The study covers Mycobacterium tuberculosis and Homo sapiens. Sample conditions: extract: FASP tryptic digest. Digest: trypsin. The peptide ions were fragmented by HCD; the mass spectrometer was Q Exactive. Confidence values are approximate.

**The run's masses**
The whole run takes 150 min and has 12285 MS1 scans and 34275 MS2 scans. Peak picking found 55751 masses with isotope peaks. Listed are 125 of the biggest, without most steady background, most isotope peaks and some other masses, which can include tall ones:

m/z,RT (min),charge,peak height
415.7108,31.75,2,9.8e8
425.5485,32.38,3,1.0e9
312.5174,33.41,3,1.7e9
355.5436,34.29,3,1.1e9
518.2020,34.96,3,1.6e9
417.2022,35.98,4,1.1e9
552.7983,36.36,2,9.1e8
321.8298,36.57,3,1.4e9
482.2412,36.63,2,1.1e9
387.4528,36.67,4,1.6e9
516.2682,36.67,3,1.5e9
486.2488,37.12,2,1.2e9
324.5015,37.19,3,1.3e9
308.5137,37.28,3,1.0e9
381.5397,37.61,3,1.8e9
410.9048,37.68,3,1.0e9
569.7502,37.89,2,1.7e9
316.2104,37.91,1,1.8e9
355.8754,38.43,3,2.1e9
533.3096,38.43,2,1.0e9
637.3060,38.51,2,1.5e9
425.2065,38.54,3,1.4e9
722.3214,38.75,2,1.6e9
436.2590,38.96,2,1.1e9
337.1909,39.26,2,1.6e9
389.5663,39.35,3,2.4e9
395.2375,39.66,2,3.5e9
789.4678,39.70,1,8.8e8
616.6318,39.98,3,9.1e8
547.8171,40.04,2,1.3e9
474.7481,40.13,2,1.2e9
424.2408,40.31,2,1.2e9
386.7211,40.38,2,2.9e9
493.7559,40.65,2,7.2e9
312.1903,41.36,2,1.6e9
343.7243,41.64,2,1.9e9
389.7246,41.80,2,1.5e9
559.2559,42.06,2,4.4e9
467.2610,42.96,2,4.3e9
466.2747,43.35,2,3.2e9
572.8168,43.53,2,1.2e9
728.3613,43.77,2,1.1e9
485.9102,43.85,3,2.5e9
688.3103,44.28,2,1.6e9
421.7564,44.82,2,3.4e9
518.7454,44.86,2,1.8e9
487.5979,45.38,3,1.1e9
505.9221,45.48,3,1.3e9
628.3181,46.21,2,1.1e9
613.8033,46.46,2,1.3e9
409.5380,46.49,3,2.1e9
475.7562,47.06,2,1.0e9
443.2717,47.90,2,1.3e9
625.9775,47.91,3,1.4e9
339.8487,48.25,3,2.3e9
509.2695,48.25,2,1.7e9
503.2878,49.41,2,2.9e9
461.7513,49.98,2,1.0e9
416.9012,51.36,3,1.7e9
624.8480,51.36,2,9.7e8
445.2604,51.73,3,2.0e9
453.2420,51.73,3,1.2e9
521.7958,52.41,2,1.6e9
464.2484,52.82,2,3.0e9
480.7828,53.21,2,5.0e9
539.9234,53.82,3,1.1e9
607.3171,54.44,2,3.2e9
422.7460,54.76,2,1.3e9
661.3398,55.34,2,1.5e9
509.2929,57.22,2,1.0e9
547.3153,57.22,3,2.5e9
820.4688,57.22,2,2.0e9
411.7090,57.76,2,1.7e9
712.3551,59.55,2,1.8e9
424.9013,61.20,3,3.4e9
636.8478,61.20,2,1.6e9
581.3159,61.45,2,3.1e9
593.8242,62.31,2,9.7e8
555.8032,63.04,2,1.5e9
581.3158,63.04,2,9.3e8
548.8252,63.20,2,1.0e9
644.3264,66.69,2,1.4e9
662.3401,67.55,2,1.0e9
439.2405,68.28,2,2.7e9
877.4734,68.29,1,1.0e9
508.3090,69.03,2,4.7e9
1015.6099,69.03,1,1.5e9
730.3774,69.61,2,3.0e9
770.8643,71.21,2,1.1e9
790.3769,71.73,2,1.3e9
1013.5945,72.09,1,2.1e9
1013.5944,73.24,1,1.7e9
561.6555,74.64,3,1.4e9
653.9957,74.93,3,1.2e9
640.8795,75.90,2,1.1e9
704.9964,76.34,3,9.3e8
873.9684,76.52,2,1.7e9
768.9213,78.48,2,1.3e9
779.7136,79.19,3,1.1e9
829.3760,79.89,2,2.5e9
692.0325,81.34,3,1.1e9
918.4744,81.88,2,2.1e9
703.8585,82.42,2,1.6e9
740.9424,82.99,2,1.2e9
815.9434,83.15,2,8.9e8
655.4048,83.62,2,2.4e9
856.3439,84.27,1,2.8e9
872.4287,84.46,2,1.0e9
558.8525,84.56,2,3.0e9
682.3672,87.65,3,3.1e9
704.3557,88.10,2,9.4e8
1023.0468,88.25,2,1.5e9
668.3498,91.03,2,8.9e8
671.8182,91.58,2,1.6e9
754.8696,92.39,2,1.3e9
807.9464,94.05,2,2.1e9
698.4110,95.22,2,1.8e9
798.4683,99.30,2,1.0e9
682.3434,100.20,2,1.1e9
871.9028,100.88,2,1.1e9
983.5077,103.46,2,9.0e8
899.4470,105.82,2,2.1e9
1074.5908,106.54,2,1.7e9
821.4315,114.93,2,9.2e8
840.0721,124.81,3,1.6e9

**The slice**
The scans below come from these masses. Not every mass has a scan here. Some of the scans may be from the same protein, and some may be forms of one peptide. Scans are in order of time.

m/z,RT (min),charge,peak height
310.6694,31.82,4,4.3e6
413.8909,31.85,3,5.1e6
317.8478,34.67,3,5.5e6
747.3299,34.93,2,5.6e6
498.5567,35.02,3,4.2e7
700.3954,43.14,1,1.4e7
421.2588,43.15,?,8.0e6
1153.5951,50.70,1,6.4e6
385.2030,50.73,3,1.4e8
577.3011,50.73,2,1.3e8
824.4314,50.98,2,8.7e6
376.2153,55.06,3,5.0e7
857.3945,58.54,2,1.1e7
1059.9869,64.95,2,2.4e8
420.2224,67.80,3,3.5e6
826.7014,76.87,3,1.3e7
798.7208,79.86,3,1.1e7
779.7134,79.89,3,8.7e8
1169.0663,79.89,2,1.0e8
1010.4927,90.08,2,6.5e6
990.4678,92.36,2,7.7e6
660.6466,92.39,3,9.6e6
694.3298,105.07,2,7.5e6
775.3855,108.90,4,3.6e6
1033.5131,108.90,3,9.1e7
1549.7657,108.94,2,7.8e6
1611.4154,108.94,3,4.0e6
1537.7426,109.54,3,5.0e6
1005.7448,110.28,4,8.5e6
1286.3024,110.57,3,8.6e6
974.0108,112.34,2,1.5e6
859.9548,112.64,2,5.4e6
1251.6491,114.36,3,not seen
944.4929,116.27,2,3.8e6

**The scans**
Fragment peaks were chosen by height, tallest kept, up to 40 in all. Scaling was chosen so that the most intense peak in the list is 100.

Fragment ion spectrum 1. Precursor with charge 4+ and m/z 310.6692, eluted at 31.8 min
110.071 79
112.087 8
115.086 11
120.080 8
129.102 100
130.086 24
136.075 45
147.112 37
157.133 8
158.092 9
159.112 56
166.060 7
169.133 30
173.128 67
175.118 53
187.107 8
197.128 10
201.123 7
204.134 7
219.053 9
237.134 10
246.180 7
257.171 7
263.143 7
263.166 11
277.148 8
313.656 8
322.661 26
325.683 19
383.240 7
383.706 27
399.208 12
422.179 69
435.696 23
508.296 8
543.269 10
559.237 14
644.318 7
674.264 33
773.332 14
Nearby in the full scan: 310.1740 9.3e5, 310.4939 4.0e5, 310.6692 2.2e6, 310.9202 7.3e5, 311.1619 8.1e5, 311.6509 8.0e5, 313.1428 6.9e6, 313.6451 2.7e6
Explained peaks: 175.12 is y1 +R, 399.21 is y3 +SH, 559.24 is y4 +C[Carbamidomethyl], 674.26 is y5 +D, 773.33 is y6 +V, 435.70 is y7 2+ +P, 158.09 is y1-NH3, 110.07 is H immonium, 112.09 is R-NH3 immonium
Top hit: IKKPVDC[Carbamidomethyl]SHR (confident)
From: Alpha-2-macroglobulin-like protein 1 (A2ML1, A8K2U0)

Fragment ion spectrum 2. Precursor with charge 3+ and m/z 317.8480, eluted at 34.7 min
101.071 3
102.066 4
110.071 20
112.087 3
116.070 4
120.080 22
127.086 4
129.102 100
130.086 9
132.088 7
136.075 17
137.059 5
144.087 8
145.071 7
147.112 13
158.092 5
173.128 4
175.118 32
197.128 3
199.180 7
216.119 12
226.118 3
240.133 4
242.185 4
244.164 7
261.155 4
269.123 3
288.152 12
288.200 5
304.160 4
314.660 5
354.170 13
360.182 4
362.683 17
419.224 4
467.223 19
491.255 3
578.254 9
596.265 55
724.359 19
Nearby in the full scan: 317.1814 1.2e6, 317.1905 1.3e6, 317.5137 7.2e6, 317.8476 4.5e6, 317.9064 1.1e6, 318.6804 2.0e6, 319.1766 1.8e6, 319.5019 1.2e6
Explained peaks: 175.12 is y1 +R, 304.16 is y2 +E, 467.22 is y3 +Y, 596.27 is y4 +E, 724.36 is y5 +K, 362.68 is y5 2+, 419.22 is y6 2+ +I, 158.09 is y1-NH3, 578.25 is y4-H2O, 354.17 is y5-NH3 2+, 199.18 is a2, 242.19 is int(IK), 112.09 is R-NH3 immonium, 136.08 is Y immonium
Top hit: IIKEYER with an M+1 precursor (confident)
From: Stomatin (STOM, P27105) (or a close relative)

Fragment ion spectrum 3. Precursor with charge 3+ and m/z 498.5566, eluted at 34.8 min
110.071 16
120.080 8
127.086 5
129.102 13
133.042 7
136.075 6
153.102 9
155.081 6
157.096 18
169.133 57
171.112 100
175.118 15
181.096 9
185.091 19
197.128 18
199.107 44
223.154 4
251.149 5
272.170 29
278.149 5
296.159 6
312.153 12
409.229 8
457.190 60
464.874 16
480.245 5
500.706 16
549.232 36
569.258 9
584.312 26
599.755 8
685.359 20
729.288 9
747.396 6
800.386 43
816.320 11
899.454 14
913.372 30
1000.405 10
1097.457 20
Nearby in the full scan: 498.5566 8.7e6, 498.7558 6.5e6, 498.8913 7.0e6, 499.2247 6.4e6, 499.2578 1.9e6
Explained peaks: 175.12 is y1 +R, 272.17 is y2 +P, 409.23 is y3 +H, 569.26 is y4 +C[Carbamidomethyl], 729.29 is y5 +C[Carbamidomethyl], 816.32 is y6 +S, 913.37 is y7 +P, 457.19 is y7 2+, 1000.41 is y8 +S, 500.71 is y8 2+, 1097.46 is y9 +P, 549.23 is y9 2+, 599.76 is y10 2+ +T, 464.87 is y12 3+ +PP, 199.11 is b2 +TP, 296.16 is b3 +P, 181.10 is b2-H2O, 278.15 is b3-H2O, 171.11 is a2, 157.10 is int(PS-CO), 185.09 is int(PS), 480.25 is int(PPTPS), 110.07 is H immonium, 133.04 is C(cam) immonium
Top hit: TPPTPSPSC[Carbamidomethyl]C[Carbamidomethyl]HPR (confident)
From: Immunoglobulin heavy constant alpha 1 (IGHA1, P01876)

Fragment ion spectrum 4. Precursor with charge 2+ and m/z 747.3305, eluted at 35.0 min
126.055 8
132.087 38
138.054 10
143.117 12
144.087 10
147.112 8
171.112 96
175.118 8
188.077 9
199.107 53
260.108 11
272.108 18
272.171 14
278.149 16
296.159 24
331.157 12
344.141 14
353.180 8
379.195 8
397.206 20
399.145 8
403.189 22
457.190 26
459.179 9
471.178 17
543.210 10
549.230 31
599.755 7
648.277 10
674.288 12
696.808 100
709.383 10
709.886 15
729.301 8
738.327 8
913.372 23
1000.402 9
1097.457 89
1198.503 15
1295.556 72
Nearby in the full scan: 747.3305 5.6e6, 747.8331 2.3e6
Same neutral mass as scan 3, at another charge and at about the same time. Recurring here: scan 3's y1, y2, y7, y7 2+, y8, y9, y9 2+ and y10 2+.
Explained peaks: 175.12 is y1 +R, 272.17 is y2 +P, 913.37 is y7, 457.19 is y7 2+, 1000.40 is y8 +S, 1097.46 is y9 +P, 549.23 is y9 2+, 1198.50 is y10 +T, 599.76 is y10 2+, 1295.56 is y11 +P, 648.28 is y11 2+, 696.81 is y12 2+ +P, 199.11 is b2 +TP, 296.16 is b3 +P, 397.21 is b4 +T, 278.15 is b3-H2O, 379.20 is b4-H2O, 171.11 is a2, 738.33 is p-H2O 2+
Top hit: TPPTPSPSC[Carbamidomethyl]C[Carbamidomethyl]HPR (confident)
From: Immunoglobulin heavy constant alpha 1 (IGHA1, P01876)

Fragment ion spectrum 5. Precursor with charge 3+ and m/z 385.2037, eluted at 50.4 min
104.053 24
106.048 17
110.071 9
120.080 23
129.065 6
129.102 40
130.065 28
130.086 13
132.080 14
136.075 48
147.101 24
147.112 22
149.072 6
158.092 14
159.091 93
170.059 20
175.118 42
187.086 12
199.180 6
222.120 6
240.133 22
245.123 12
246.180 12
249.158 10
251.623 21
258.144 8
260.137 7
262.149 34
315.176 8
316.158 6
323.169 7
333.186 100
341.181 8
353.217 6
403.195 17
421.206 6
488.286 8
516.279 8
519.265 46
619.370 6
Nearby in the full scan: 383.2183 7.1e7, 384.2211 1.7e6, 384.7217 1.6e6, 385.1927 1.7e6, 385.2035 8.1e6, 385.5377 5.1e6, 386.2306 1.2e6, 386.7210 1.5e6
Explained peaks: 175.12 is y1 +R, 262.15 is y2 +S, 333.19 is y3 +A, 519.27 is y4 +W, 260.14 is y4 2+, 258.14 is b2 +EK, 421.21 is b3 +Y, 158.09 is y1-NH3, 245.12 is y2-NH3, 315.18 is y3-H2O, 316.16 is y3-NH3, 251.62 is y4-NH3 2+, 240.13 is b2-H2O, 403.20 is b3-H2O, 516.28 is b4-H2O, 136.08 is Y immonium, 159.09 is W immonium
Top hit: EKYLTWASR (confident)
From: Immunoglobulin heavy constant alpha 1 (IGHA1, P01876) (or a close relative)

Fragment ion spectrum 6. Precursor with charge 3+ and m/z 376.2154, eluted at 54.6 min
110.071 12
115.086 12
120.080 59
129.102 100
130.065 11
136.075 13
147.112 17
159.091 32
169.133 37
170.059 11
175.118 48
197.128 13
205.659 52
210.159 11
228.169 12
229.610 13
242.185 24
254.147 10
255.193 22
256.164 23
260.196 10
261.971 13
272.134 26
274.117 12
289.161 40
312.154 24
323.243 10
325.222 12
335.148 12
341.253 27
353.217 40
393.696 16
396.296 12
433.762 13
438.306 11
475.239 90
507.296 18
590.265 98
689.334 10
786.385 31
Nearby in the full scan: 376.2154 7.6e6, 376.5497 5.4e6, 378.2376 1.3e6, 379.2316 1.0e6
Explained peaks: 175.12 is y1 +R, 289.16 is y2 +N, 475.24 is y3 +W, 590.27 is y4 +D, 689.33 is y5 +V, 786.39 is y6 +P, 393.70 is y6 2+, 242.19 is b2 +IK, 341.25 is b3 +V, 438.31 is b4 +P, 272.13 is y2-NH3, 229.61 is y3-NH3 2+, 323.24 is b3-H2O, 169.13 is int(VP-CO), 197.13 is int(VP), 228.17 is int(KV), 312.15 is int(PVD), 325.22 is int(KVP), 159.09 is W immonium
Top hit: IKVPVDWNR (confident)
From: Plastin-2 (LCP1, P13796)

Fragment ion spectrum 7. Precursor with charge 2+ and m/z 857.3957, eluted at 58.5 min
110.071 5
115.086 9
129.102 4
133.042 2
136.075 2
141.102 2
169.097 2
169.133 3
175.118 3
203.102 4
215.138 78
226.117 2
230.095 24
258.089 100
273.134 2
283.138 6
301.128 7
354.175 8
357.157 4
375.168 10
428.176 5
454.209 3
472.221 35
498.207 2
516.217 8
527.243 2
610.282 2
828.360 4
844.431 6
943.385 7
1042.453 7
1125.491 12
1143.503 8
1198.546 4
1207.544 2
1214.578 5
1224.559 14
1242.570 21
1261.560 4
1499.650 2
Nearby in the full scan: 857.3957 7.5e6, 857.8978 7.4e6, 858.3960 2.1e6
Explained peaks: 215.14 is y2 +PV, 375.17 is y3 +C[Carbamidomethyl], 472.22 is y4 +P, 301.13 is b2 +HY, 516.22 is b4 +TN, 828.36 is b7 +PSQ, 943.39 is b8 +D, 1042.45 is b9 +V, 1143.50 is b10 +T, 1242.57 is b11 +V, 1499.65 is b13 +PC[Carbamidomethyl], 357.16 is y3-H2O, 454.21 is y4-H2O, 498.21 is b4-H2O, 1125.49 is b10-H2O, 1224.56 is b11-H2O, 273.13 is a2, 1214.58 is a11, 230.10 is int(PC[Carbamidomethyl]-CO), 258.09 is int(PC[Carbamidomethyl]), 428.18 is int(PSQD), 527.24 is int(PSQDV), 110.07 is H immonium, 133.04 is C(cam) immonium, 136.08 is Y immonium
Top hit: HYTNPSQDVTVPC[Carbamidomethyl]PV (confident)
From: Immunoglobulin heavy constant alpha 1 (IGHA1, P01876)

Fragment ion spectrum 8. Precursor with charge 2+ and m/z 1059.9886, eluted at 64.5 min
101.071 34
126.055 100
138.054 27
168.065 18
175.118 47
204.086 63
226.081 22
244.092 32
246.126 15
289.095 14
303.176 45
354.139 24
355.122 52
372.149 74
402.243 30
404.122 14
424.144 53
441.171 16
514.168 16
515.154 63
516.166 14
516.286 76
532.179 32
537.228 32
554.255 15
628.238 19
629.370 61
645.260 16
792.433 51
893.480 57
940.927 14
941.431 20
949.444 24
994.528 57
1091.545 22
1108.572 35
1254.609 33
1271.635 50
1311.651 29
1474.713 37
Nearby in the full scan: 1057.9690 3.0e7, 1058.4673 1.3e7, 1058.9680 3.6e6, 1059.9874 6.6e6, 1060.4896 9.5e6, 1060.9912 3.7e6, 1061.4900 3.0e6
Explained peaks: 175.12 is y1 +R, 303.18 is y2 +Q, 402.24 is y3 +V, 516.29 is y4 +N, 629.37 is y5 +L, 792.43 is y6 +Y, 893.48 is y7 +T, 994.53 is y8 +T, 1311.65 is y9 +N[HexNAc], 1474.71 is y10 +Y, 244.09 is b2 +QD, 372.15 is b3 +Q, 532.18 is b4 +C[Carbamidomethyl], 645.26 is b5 +I, 226.08 is b2-H2O, 354.14 is b3-H2O, 355.12 is b3-NH3, 514.17 is b4-H2O, 515.15 is b4-NH3, 628.24 is b5-NH3, 101.07 is a1, 289.10 is int(QC[Carbamidomethyl]), 404.12 is int(DQC[Carbamidomethyl])
Top hit: QDQC[Carbamidomethyl]IYN[HexNAc]TTYLNVQR (tentative)
From: Alpha-1-acid glycoprotein 1 (ORM1, P02763), if the peptide is right

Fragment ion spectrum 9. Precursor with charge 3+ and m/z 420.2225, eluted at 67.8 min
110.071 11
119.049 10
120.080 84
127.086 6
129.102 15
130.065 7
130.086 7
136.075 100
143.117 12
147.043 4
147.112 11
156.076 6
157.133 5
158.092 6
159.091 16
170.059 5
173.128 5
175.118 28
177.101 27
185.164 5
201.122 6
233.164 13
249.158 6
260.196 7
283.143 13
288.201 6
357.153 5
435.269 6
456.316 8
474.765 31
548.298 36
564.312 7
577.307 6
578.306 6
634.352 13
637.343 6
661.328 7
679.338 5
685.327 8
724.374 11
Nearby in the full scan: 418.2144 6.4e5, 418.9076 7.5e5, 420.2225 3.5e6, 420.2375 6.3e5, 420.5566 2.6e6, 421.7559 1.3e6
Explained peaks: 175.12 is y1 +R, 288.20 is y2 +L, 435.27 is y3 +F, 564.31 is y4 +E, 679.34 is y5 +D, 474.77 is y7 2+ +IR, 548.30 is y8 2+ +F, 158.09 is y1-NH3, 661.33 is y5-H2O, 283.14 is a2, 120.08 is F immonium, 136.08 is Y immonium
Top hit: YFIRDEFLR (confident)
From: Guanine nucleotide-binding protein G(s) subunit alpha isoforms short (GNAS, P63092)

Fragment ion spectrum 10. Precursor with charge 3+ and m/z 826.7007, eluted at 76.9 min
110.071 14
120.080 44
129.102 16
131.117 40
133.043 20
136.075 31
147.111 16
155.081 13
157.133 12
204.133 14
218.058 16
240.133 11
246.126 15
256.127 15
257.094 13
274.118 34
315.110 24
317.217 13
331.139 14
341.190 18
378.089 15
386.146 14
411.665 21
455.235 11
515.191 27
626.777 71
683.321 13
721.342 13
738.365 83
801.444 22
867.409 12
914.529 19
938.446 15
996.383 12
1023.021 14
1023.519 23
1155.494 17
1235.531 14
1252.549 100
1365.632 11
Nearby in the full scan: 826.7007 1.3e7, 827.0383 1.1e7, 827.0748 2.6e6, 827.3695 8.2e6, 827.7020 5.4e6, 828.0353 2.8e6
Explained peaks: 147.11 is y1 +K, 204.13 is y2 +G, 341.19 is y3 +H, 455.24 is y4 +N, 738.37 is y6 +PW, 867.41 is y7 +E, 938.45 is y8 +A, 1155.49 is y10 +GC[Carbamidomethyl], 1252.55 is y11 +P, 626.78 is y11 2+, 1365.63 is y12 +L, 683.32 is y12 2+, 274.12 is b2 +LC[Carbamidomethyl], 331.14 is b3 +G, 129.10 is y1-H2O, 721.34 is y6-NH3, 1235.53 is y11-NH3, 996.38 is b9-H2O, 246.13 is a2, 155.08 is int(PG), 218.06 is int(C[Carbamidomethyl]G), 315.11 is int(PGC[Carbamidomethyl]), 378.09 is int(C[Carbamidomethyl]GC[Carbamidomethyl]), 386.15 is int(PGC[Carbamidomethyl]A), 515.19 is int(PGC[Carbamidomethyl]AE), 110.07 is H immonium, 133.04 is C(cam) immonium, 136.08 is Y immonium
Top hit: LC[Carbamidomethyl]GC[Carbamidomethyl]YSVSSVLPGC[Carbamidomethyl]AEPWNHGK (confident)
From: Immunoglobulin heavy constant alpha 1 (IGHA1, P01876)

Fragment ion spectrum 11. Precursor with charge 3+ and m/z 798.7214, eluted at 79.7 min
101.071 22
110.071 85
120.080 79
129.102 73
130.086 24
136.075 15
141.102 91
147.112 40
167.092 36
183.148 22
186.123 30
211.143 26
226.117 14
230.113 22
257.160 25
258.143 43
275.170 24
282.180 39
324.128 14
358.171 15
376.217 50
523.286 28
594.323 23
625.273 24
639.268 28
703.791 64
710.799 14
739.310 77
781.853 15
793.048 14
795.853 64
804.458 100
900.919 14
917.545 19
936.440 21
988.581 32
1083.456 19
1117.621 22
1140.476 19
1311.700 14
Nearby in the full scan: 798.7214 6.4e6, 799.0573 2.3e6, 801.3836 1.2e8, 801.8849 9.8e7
Explained peaks: 147.11 is y1 +K, 275.17 is y2 +Q, 376.22 is y3 +T, 523.29 is y4 +F, 594.32 is y5 +A, 804.46 is y7 +PL, 917.55 is y8 +L, 988.58 is y9 +A, 1117.62 is y10 +E, 1311.70 is y12 +GH, 186.12 is b1 +[Carbamidomethyl]-K, 358.17 is b3 +GD, 230.11 is b4 2+ +T, 1083.46 is b9, 1140.48 is b10 +G, 639.27 is b11 2+ +H, 703.79 is b12 2+ +E, 739.31 is b13 2+ +A, 795.85 is b14 2+ +L, 900.92 is b16 2+ +PL, 936.44 is b17 2+ +A, 129.10 is y1-H2O, 130.09 is y1-NH3, 257.16 is y2-H2O, 258.14 is y2-NH3, 226.12 is b2-NH3, 793.05 is p-NH3 3+, 183.15 is int(LP-CO), 211.14 is int(LP), 282.18 is int(ALP), 324.13 is int(GHE), 101.07 is Q immonium, 110.07 is H immonium, 120.08 is F immonium
Top hit: [Carbamidomethyl]-KGDTFSC[Carbamidomethyl]MVGHEALPLAFTQK (tentative); else K[Carbamidomethyl]GDTFSC[Carbamidomethyl]MVGHEALPLAFTQK (doubtful)
From: Immunoglobulin heavy constant alpha 1 (IGHA1, P01876)

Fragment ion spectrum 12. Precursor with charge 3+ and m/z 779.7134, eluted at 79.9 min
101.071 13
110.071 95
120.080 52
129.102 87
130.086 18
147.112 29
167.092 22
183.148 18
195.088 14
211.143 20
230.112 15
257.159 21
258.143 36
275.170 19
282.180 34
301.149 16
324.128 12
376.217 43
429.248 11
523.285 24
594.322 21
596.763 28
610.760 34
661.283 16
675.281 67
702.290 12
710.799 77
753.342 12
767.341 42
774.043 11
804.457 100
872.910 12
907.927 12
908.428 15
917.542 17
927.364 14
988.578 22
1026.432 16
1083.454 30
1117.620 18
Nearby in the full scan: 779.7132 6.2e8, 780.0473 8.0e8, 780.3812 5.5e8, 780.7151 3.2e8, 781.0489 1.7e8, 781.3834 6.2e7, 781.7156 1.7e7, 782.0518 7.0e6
Explained peaks: 147.11 is y1 +K, 275.17 is y2 +Q, 376.22 is y3 +T, 523.29 is y4 +F, 594.32 is y5 +A, 804.46 is y7 +PL, 917.54 is y8 +L, 988.58 is y9 +A, 1117.62 is y10 +E, 301.15 is b3 +KGD, 927.36 is b8, 1026.43 is b9 +V, 1083.45 is b10 +G, 610.76 is b11 2+ +H, 675.28 is b12 2+ +E, 710.80 is b13 2+ +A, 767.34 is b14 2+ +L, 907.93 is b17 2+ +PLA, 129.10 is y1-H2O, 130.09 is y1-NH3, 257.16 is y2-H2O, 258.14 is y2-NH3, 702.29 is b13-NH3 2+, 774.04 is p-NH3 3+, 167.09 is int(GH-CO), 183.15 is int(LP-CO), 195.09 is int(GH), 211.14 is int(LP), 230.11 is int(TQ), 282.18 is int(ALP), 324.13 is int(GHE), 429.25 is int(PLAF), 101.07 is Q immonium, 110.07 is H immonium, 120.08 is F immonium, 908.43 is b17 2+ iso1
Top hit: KGDTFSC[Carbamidomethyl]MVGHEALPLAFTQK (confident)
From: Immunoglobulin heavy constant alpha 1 (IGHA1, P01876)

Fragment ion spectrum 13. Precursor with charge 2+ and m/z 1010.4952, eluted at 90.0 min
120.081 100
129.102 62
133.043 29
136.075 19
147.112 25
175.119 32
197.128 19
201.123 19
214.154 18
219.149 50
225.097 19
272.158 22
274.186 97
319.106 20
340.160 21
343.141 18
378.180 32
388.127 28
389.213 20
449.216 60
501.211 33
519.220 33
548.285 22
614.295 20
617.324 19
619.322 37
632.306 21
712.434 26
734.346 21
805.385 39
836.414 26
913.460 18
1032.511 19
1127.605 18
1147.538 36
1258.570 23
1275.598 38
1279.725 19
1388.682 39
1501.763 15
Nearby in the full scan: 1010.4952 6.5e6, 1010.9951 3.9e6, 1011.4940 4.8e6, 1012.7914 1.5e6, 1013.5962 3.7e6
Explained peaks: 147.11 is y1 +K, 378.18 is y3 +C[Carbamidomethyl]A, 449.22 is y4 +A, 548.29 is y5 +V, 619.32 is y6 +A, 734.35 is y7 +D, 805.39 is y8 +A, 1032.51 is y10 +NI, 1147.54 is y11 +D, 1275.60 is y12 +Q, 1388.68 is y13 +L, 1501.76 is y14 +L, 201.12 is b2 +LS, 519.22 is b5 +C[Carbamidomethyl]SA, 632.31 is b6 +L, 129.10 is y1-H2O, 1258.57 is y12-NH3, 343.14 is b3-H2O, 501.21 is b5-H2O, 614.30 is b6-H2O, 272.16 is int(SAL), 319.11 is int(C[Carbamidomethyl]SA), 133.04 is C(cam) immonium
Top hit: LSC[Carbamidomethyl]SALLQDNIADAVAC[Carbamidomethyl]AK (confident)
From: Lysozyme C (LYZ, P61626)

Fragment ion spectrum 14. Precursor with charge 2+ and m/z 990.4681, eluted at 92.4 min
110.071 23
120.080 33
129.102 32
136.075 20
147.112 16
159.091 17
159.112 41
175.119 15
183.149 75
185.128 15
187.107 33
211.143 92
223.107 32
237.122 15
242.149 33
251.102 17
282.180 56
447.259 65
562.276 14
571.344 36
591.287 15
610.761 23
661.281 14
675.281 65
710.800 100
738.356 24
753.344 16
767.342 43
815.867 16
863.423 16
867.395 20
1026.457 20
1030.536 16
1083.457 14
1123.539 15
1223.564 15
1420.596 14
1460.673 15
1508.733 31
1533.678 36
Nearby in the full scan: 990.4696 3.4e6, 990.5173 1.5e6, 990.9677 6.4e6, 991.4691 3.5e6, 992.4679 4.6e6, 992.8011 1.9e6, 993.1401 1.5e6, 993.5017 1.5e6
Relative to scan 12, the neutral mass is about 357.20 Da lighter. The peaks in common include scan 12's b10, b11 2+, b12 2+, b13 2+ and b14 2+. Moved by the same mass: that scan's y5 to 237.12 (y2 here), y7 to 447.26 (y4 here).
Explained peaks: 237.12 is y2 +AF, 447.26 is y4 +PL, 1083.46 is b10, 610.76 is b11 2+ +H, 675.28 is b12 2+ +E, 1420.60 is b13 +A, 710.80 is b13 2+, 1533.68 is b14 +L, 767.34 is b14 2+, 815.87 is b15 2+ +P, 282.18 is int(ALP), 110.07 is H immonium, 120.08 is F immonium
Top hit: KGDTFSC[Carbamidomethyl]MVGHEALPLAF (fairly confident)
From: Immunoglobulin heavy constant alpha 1 (IGHA1, P01876)

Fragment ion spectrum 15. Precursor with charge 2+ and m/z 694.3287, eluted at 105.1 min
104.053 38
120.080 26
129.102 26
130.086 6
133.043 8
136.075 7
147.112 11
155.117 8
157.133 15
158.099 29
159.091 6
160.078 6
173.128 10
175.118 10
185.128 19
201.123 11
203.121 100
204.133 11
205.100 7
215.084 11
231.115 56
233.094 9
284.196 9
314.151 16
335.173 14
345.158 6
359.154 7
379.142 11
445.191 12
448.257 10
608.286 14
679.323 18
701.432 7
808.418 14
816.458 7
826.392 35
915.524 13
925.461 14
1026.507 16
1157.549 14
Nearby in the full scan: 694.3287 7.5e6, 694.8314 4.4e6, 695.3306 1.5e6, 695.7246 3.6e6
Explained peaks: 147.11 is y1 +K, 204.13 is y2 +G, 335.17 is y3 +M, 448.26 is y4 +L, 608.29 is y5 +C[Carbamidomethyl], 679.32 is y6 +A, 826.39 is y7 +F, 925.46 is y8 +V, 1026.51 is y9 +T, 1157.55 is y10 +M, 231.12 is b2 +MV, 129.10 is y1-H2O, 130.09 is y1-NH3, 445.19 is b4-H2O, 203.12 is a2, 173.13 is int(TV-CO), 201.12 is int(TV), 205.10 is int(MT-CO), 215.08 is int(MT-H2O), 233.09 is int(MT), 345.16 is int(AC[Carbamidomethyl]L), 379.14 is int(FAC[Carbamidomethyl]), 104.05 is M immonium, 120.08 is F immonium, 133.04 is C(cam) immonium
Top hit: MVMTVFAC[Carbamidomethyl]LMGK (confident)
From: Plastin-2 (LCP1, P13796) (or a close relative)
Looks chimeric with: TGEAIVDAALSALR (2+, m/z 693.88): 175.12 is y1, 359.15 is b4, 701.43 is y7, 816.46 is y8, 915.52 is y9

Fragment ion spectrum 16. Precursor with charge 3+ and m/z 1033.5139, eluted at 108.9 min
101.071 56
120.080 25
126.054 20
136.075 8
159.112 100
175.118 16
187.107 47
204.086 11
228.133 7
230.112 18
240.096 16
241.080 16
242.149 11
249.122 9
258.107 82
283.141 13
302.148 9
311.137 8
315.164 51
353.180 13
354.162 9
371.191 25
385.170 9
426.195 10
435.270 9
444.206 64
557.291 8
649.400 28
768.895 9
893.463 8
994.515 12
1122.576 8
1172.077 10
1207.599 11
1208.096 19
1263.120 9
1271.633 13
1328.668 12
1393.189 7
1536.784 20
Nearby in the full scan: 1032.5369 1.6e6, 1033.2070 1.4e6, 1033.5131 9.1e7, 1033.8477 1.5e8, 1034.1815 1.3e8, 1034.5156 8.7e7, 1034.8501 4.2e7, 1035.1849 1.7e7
Explained peaks: 175.12 is y1 +R, 435.27 is y3 +FL, 649.40 is y5 +TI, 893.46 is y7 +ED, 994.52 is y8 +T, 1536.78 is y11 +PN[HexNAc]K, 768.90 is y11 2+, 1172.08 is y17 2+, 1207.60 is y18 2+ +A, 1271.63 is y19 2+ +Q, 187.11 is b2 +SV, 315.16 is b3 +Q, 444.21 is b4 +E, 557.29 is b5 +I, 1263.12 is y19-NH3 2+, 426.20 is b4-H2O, 159.11 is a2, 228.13 is int(VQ), 230.11 is int(QE-CO), 240.10 is int(QE-H2O), 242.15 is int(IQ), 249.12 is int(TF), 258.11 is int(QE), 283.14 is int(FY-CO), 311.14 is int(FY), 353.18 is int(QEI-H2O), 371.19 is int(QEI), 101.07 is Q immonium, 120.08 is F immonium, 136.08 is Y immonium, 1208.10 is y18 2+ iso1
Top hit: SVQEIQATFFYFTPN[HexNAc]KTEDTIFLR (fairly confident)
From: Alpha-1-acid glycoprotein 1 (ORM1, P02763) (or a close relative)

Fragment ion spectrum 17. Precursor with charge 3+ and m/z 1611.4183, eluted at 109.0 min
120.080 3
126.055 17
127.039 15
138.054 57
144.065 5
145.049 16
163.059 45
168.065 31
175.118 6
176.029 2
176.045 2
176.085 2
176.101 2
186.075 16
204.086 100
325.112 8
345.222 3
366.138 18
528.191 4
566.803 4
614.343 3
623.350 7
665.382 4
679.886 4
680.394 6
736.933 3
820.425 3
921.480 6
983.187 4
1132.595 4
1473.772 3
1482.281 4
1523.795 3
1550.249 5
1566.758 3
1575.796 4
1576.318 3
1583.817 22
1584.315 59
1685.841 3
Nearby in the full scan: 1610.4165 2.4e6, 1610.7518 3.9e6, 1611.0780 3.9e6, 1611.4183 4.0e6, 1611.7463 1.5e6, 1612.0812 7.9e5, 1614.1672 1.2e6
Explained peaks: 175.12 is y1 +R, 345.22 is y3 +GL, 820.43 is y7, 921.48 is y8 +T, 1132.60 is b10, 566.80 is b10 2+, 623.35 is b11 2+ +L, 679.89 is b12 2+ +L, 614.34 is b11-H2O 2+, 138.05 is HexNAc fragment oxonium, 144.07 is HexNAc fragment oxonium, 168.07 is HexNAc-2H2O oxonium, 186.08 is HexNAc-H2O oxonium, 204.09 is HexNAc oxonium, 366.14 is HexHexNAc oxonium, 528.19 is Hex2HexNAc oxonium, 1482.28 is Y0 2+, 1583.82 is Y1 2+, 1584.32 is Y1 2+ iso1
Top hit: LSLHRPALEDLLLGSEANLTC[Carbamidomethyl]TLTGLR, glycosylated (about 1867 Da of glycan, composition uncertain), taking the precursor as the M+2 isotope peak (fairly confident)
From: Immunoglobulin heavy constant alpha 1 (IGHA1, P01876) (or a close relative)

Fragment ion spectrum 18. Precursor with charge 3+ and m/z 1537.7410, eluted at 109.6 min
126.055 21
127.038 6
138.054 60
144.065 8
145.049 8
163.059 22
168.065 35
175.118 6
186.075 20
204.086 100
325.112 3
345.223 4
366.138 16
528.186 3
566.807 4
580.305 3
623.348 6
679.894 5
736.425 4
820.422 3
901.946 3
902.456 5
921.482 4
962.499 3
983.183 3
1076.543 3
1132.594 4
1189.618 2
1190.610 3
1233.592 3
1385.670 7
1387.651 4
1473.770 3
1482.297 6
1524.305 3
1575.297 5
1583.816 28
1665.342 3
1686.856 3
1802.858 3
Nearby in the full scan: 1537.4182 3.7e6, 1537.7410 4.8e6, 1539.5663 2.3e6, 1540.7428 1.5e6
Explained peaks: 175.12 is y1 +R, 345.22 is y3 +GL, 820.42 is y7, 921.48 is y8 +T, 1132.59 is b10, 566.81 is b10 2+, 623.35 is b11 2+ +L, 679.89 is b12 2+ +L, 736.43 is b13 2+ +L, 138.05 is HexNAc fragment oxonium, 144.07 is HexNAc fragment oxonium, 168.07 is HexNAc-2H2O oxonium, 186.08 is HexNAc-H2O oxonium, 204.09 is HexNAc oxonium, 366.14 is HexHexNAc oxonium, 528.19 is Hex2HexNAc oxonium, 1482.30 is Y0 2+, 1583.82 is Y1 2+
Top hit: LSLHRPALEDLLLGSEANLTC[Carbamidomethyl]TLTGLR plus an N-glycan near 1648 Da; its composition is open (fairly confident)
From: Immunoglobulin heavy constant alpha 1 (IGHA1, P01876) (or a close relative)

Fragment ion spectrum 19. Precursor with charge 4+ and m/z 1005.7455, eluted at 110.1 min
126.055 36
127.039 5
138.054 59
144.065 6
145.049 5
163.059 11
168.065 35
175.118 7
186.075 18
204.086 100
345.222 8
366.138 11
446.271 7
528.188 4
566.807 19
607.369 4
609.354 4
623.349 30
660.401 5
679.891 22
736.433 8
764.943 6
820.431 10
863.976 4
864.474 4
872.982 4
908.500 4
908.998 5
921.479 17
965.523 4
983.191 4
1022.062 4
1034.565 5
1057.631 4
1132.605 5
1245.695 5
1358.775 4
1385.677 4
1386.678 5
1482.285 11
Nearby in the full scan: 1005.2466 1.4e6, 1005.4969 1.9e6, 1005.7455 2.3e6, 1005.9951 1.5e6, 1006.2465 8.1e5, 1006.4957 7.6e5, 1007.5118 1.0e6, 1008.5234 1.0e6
Explained peaks: nothing assigned
Top hit: none found

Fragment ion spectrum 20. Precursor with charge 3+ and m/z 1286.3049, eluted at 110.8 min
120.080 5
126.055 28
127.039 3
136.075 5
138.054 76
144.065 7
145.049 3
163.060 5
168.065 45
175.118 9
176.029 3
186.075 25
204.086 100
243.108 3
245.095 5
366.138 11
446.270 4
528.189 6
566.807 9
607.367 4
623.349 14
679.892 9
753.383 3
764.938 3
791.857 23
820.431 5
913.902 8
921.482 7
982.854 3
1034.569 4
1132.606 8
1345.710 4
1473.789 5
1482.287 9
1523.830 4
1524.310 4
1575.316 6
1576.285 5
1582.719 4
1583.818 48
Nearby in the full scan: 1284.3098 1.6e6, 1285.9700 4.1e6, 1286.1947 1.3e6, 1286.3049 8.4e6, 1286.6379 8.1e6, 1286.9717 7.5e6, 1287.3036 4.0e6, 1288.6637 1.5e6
Explained peaks: nothing assigned
Top hit: none found

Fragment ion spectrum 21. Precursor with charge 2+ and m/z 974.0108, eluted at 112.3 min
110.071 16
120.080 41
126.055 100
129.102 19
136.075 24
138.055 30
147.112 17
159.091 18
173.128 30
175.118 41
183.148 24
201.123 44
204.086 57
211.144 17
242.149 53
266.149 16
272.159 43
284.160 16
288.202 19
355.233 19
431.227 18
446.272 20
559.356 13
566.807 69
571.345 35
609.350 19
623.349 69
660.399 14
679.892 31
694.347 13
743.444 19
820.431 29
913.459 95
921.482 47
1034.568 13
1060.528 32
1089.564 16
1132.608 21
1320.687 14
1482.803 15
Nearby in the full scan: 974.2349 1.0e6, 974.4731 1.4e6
Explained peaks: 175.12 is y1 +R, 288.20 is y2 +L, 446.27 is y4 +TG, 559.36 is y5 +L, 660.40 is y6 +T, 820.43 is y7 +C[Carbamidomethyl], 921.48 is y8 +T, 1034.57 is y9 +L, 913.46 is b9, 201.12 is a2, 272.16 is int(LTG)
Top hit: DLLLGSEANLTC[Carbamidomethyl]TLTGLR (fairly confident)
From: Immunoglobulin heavy constant alpha 1 (IGHA1, P01876) (or a close relative)

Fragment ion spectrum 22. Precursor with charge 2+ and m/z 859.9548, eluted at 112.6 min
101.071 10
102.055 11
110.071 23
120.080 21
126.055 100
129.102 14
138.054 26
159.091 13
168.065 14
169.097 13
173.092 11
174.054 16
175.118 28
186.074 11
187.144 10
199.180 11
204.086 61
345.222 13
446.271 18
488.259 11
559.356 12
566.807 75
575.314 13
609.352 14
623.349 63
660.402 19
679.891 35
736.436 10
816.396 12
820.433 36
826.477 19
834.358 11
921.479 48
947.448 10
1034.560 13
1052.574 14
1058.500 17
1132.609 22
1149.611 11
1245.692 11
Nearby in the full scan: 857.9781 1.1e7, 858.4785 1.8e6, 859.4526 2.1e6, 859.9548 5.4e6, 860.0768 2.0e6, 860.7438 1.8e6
Relative to scan 21, the neutral mass is about 228.11 Da lighter. The peaks in common include that scan's y1, y4, y5, y6, y7, y8 and y9.
Explained peaks: 175.12 is y1 +R, 345.22 is y3 +GL, 446.27 is y4 +T, 559.36 is y5 +L, 660.40 is y6 +T, 820.43 is y7 +C[Carbamidomethyl], 921.48 is y8 +T, 1034.56 is y9 +L, 199.18 is a2, 102.06 is E immonium
Top hit: LLGSEANLTC[Carbamidomethyl]TLTGLR (confident)
From: Immunoglobulin heavy constant alpha 1 (IGHA1, P01876) (or a close relative)

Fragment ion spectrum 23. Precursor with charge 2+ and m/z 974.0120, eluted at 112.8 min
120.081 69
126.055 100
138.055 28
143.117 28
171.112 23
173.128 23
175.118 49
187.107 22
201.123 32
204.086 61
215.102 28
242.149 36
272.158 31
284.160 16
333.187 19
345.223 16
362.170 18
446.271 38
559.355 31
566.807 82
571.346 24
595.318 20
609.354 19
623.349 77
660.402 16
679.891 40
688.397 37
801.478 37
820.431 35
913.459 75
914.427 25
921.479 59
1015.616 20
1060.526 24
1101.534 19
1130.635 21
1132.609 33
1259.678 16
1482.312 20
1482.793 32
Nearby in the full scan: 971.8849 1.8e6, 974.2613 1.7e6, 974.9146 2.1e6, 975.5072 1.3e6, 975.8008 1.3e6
Same precursor as scan 21 and at about the same time. The peaks in common include scan 21's b9, y1, y4, y5, y6, y7 and y8.
Explained peaks: 175.12 is y1 +R, 345.22 is y3 +GL, 446.27 is y4 +T, 559.36 is y5 +L, 660.40 is y6 +T, 820.43 is y7 +C[Carbamidomethyl], 921.48 is y8 +T, 913.46 is b9, 201.12 is a2, 272.16 is int(LTG)
Top hit: DLLLGSEANLTC[Carbamidomethyl]TLTGLR (fairly confident)
From: Immunoglobulin heavy constant alpha 1 (IGHA1, P01876) (or a close relative)

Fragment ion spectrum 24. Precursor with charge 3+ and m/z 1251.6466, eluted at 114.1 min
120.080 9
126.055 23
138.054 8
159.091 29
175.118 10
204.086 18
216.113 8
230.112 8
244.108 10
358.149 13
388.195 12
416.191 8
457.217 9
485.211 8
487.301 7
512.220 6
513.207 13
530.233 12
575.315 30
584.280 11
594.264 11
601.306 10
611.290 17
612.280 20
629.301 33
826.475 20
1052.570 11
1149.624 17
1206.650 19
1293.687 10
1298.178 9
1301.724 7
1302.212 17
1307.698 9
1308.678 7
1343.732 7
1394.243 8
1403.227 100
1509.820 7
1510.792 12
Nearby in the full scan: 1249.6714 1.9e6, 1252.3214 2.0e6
Explained peaks: nothing assigned
Top hit: unknown

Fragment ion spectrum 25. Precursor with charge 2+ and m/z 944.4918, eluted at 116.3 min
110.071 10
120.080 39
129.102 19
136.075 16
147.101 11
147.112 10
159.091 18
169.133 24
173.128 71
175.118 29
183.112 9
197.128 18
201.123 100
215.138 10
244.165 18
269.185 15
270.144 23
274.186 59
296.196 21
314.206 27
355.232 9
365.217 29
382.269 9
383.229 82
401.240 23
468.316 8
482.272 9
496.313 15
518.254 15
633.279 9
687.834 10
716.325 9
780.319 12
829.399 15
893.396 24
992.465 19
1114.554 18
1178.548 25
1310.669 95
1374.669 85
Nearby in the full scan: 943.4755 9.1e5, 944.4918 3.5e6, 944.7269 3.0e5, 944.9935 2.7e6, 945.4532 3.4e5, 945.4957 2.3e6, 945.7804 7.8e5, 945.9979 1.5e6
Explained peaks: 175.12 is y1 +R, 274.19 is y2 +V, 518.25 is y4 +ED, 633.28 is y5 +D, 780.32 is y6 +M[Oxidation], 893.40 is y7 +L, 992.47 is y8 +V, 1178.55 is y9 +W, 1374.67 is y11 +PV, 687.83 is y11 2+, 201.12 is b2 +SL, 314.21 is b3 +L, 401.24 is b4 +S, 829.40 is y7-CH4SO, 1114.55 is y9-CH4SO, 1310.67 is y11-CH4SO, 183.11 is b2-H2O, 296.20 is b3-H2O, 383.23 is b4-H2O, 496.31 is b5-H2O, 173.13 is a2, 169.13 is int(PV-CO), 197.13 is int(PV), 482.27 is int(PVWV), 159.09 is W immonium
Top hit: SLLSLPVWVLM[Oxidation]DEDVR (confident)
From: Neutrophil cytosol factor 4 (NCF4, Q15080)

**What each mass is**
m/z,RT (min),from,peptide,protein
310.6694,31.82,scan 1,IKKPVDC[Carbamidomethyl]SHR,A2ML1
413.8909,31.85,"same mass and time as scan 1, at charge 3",IKKPVDC[Carbamidomethyl]SHR,A2ML1
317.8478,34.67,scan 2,IIKEYER with an M+1 precursor,STOM (or a close relative)
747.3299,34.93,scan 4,TPPTPSPSC[Carbamidomethyl]C[Carbamidomethyl]HPR,IGHA1
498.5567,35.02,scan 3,TPPTPSPSC[Carbamidomethyl]C[Carbamidomethyl]HPR,IGHA1
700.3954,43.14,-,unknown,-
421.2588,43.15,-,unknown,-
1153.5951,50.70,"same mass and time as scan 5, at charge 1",EKYLTWASR,IGHA1 (or a close relative)
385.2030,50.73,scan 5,EKYLTWASR,IGHA1 (or a close relative)
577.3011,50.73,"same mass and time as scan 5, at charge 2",EKYLTWASR,IGHA1 (or a close relative)
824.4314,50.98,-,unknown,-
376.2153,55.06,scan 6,IKVPVDWNR,LCP1
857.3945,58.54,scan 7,HYTNPSQDVTVPC[Carbamidomethyl]PV,IGHA1
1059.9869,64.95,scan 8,QDQC[Carbamidomethyl]IYN[HexNAc]TTYLNVQR (uncertain),"ORM1, if the peptide is right"
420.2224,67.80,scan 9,YFIRDEFLR,GNAS
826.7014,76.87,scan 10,LC[Carbamidomethyl]GC[Carbamidomethyl]YSVSSVLPGC[Carbamidomethyl]AEPWNHGK,IGHA1
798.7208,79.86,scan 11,[Carbamidomethyl]-KGDTFSC[Carbamidomethyl]MVGHEALPLAFTQK (site uncertain),IGHA1
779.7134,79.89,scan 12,KGDTFSC[Carbamidomethyl]MVGHEALPLAFTQK,IGHA1
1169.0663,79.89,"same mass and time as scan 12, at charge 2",KGDTFSC[Carbamidomethyl]MVGHEALPLAFTQK,IGHA1
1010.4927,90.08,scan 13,LSC[Carbamidomethyl]SALLQDNIADAVAC[Carbamidomethyl]AK,LYZ
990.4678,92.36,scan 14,KGDTFSC[Carbamidomethyl]MVGHEALPLAF,IGHA1
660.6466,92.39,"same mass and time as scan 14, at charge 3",KGDTFSC[Carbamidomethyl]MVGHEALPLAF,IGHA1
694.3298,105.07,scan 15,MVMTVFAC[Carbamidomethyl]LMGK,LCP1 (or a close relative)
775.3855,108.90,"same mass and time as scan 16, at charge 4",SVQEIQATFFYFTPN[HexNAc]KTEDTIFLR,ORM1 (or a close relative)
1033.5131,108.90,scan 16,SVQEIQATFFYFTPN[HexNAc]KTEDTIFLR,ORM1 (or a close relative)
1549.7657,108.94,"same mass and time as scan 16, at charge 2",SVQEIQATFFYFTPN[HexNAc]KTEDTIFLR,ORM1 (or a close relative)
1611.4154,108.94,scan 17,"LSLHRPALEDLLLGSEANLTC[Carbamidomethyl]TLTGLR, glycosylated (about 1867 Da of glycan, composition uncertain), taking the precursor as the M+2 isotope peak",IGHA1 (or a close relative)
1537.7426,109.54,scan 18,LSLHRPALEDLLLGSEANLTC[Carbamidomethyl]TLTGLR carrying about 1648 Da of N-glycan of unsettled composition,IGHA1 (or a close relative)
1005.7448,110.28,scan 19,unknown,-
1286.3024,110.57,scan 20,unknown,-
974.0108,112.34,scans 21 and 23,DLLLGSEANLTC[Carbamidomethyl]TLTGLR,IGHA1 (or a close relative)
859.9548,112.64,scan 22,LLGSEANLTC[Carbamidomethyl]TLTGLR,IGHA1 (or a close relative)
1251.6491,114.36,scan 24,unknown,-
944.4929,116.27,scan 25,SLLSLPVWVLM[Oxidation]DEDVR,NCF4

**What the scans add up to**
- Scans 3, 4, 5, 7, 10, 11, 12, 14, 17, 18, 21, 22 and 23: 9 peptides of Immunoglobulin heavy constant alpha 1 (IGHA1, P01876). These scans cover residues 89-103, 114-153, 179-200, 274-282 and 307-327 of its 398 residues. 4 of the peptides could also come from a close relative.
- Scans 6 and 15: 2 peptides of Plastin-2 (LCP1, P13796). These scans cover residues 433-441 and 611-622 of its 627 residues. 1 of the peptides could also come from a close relative.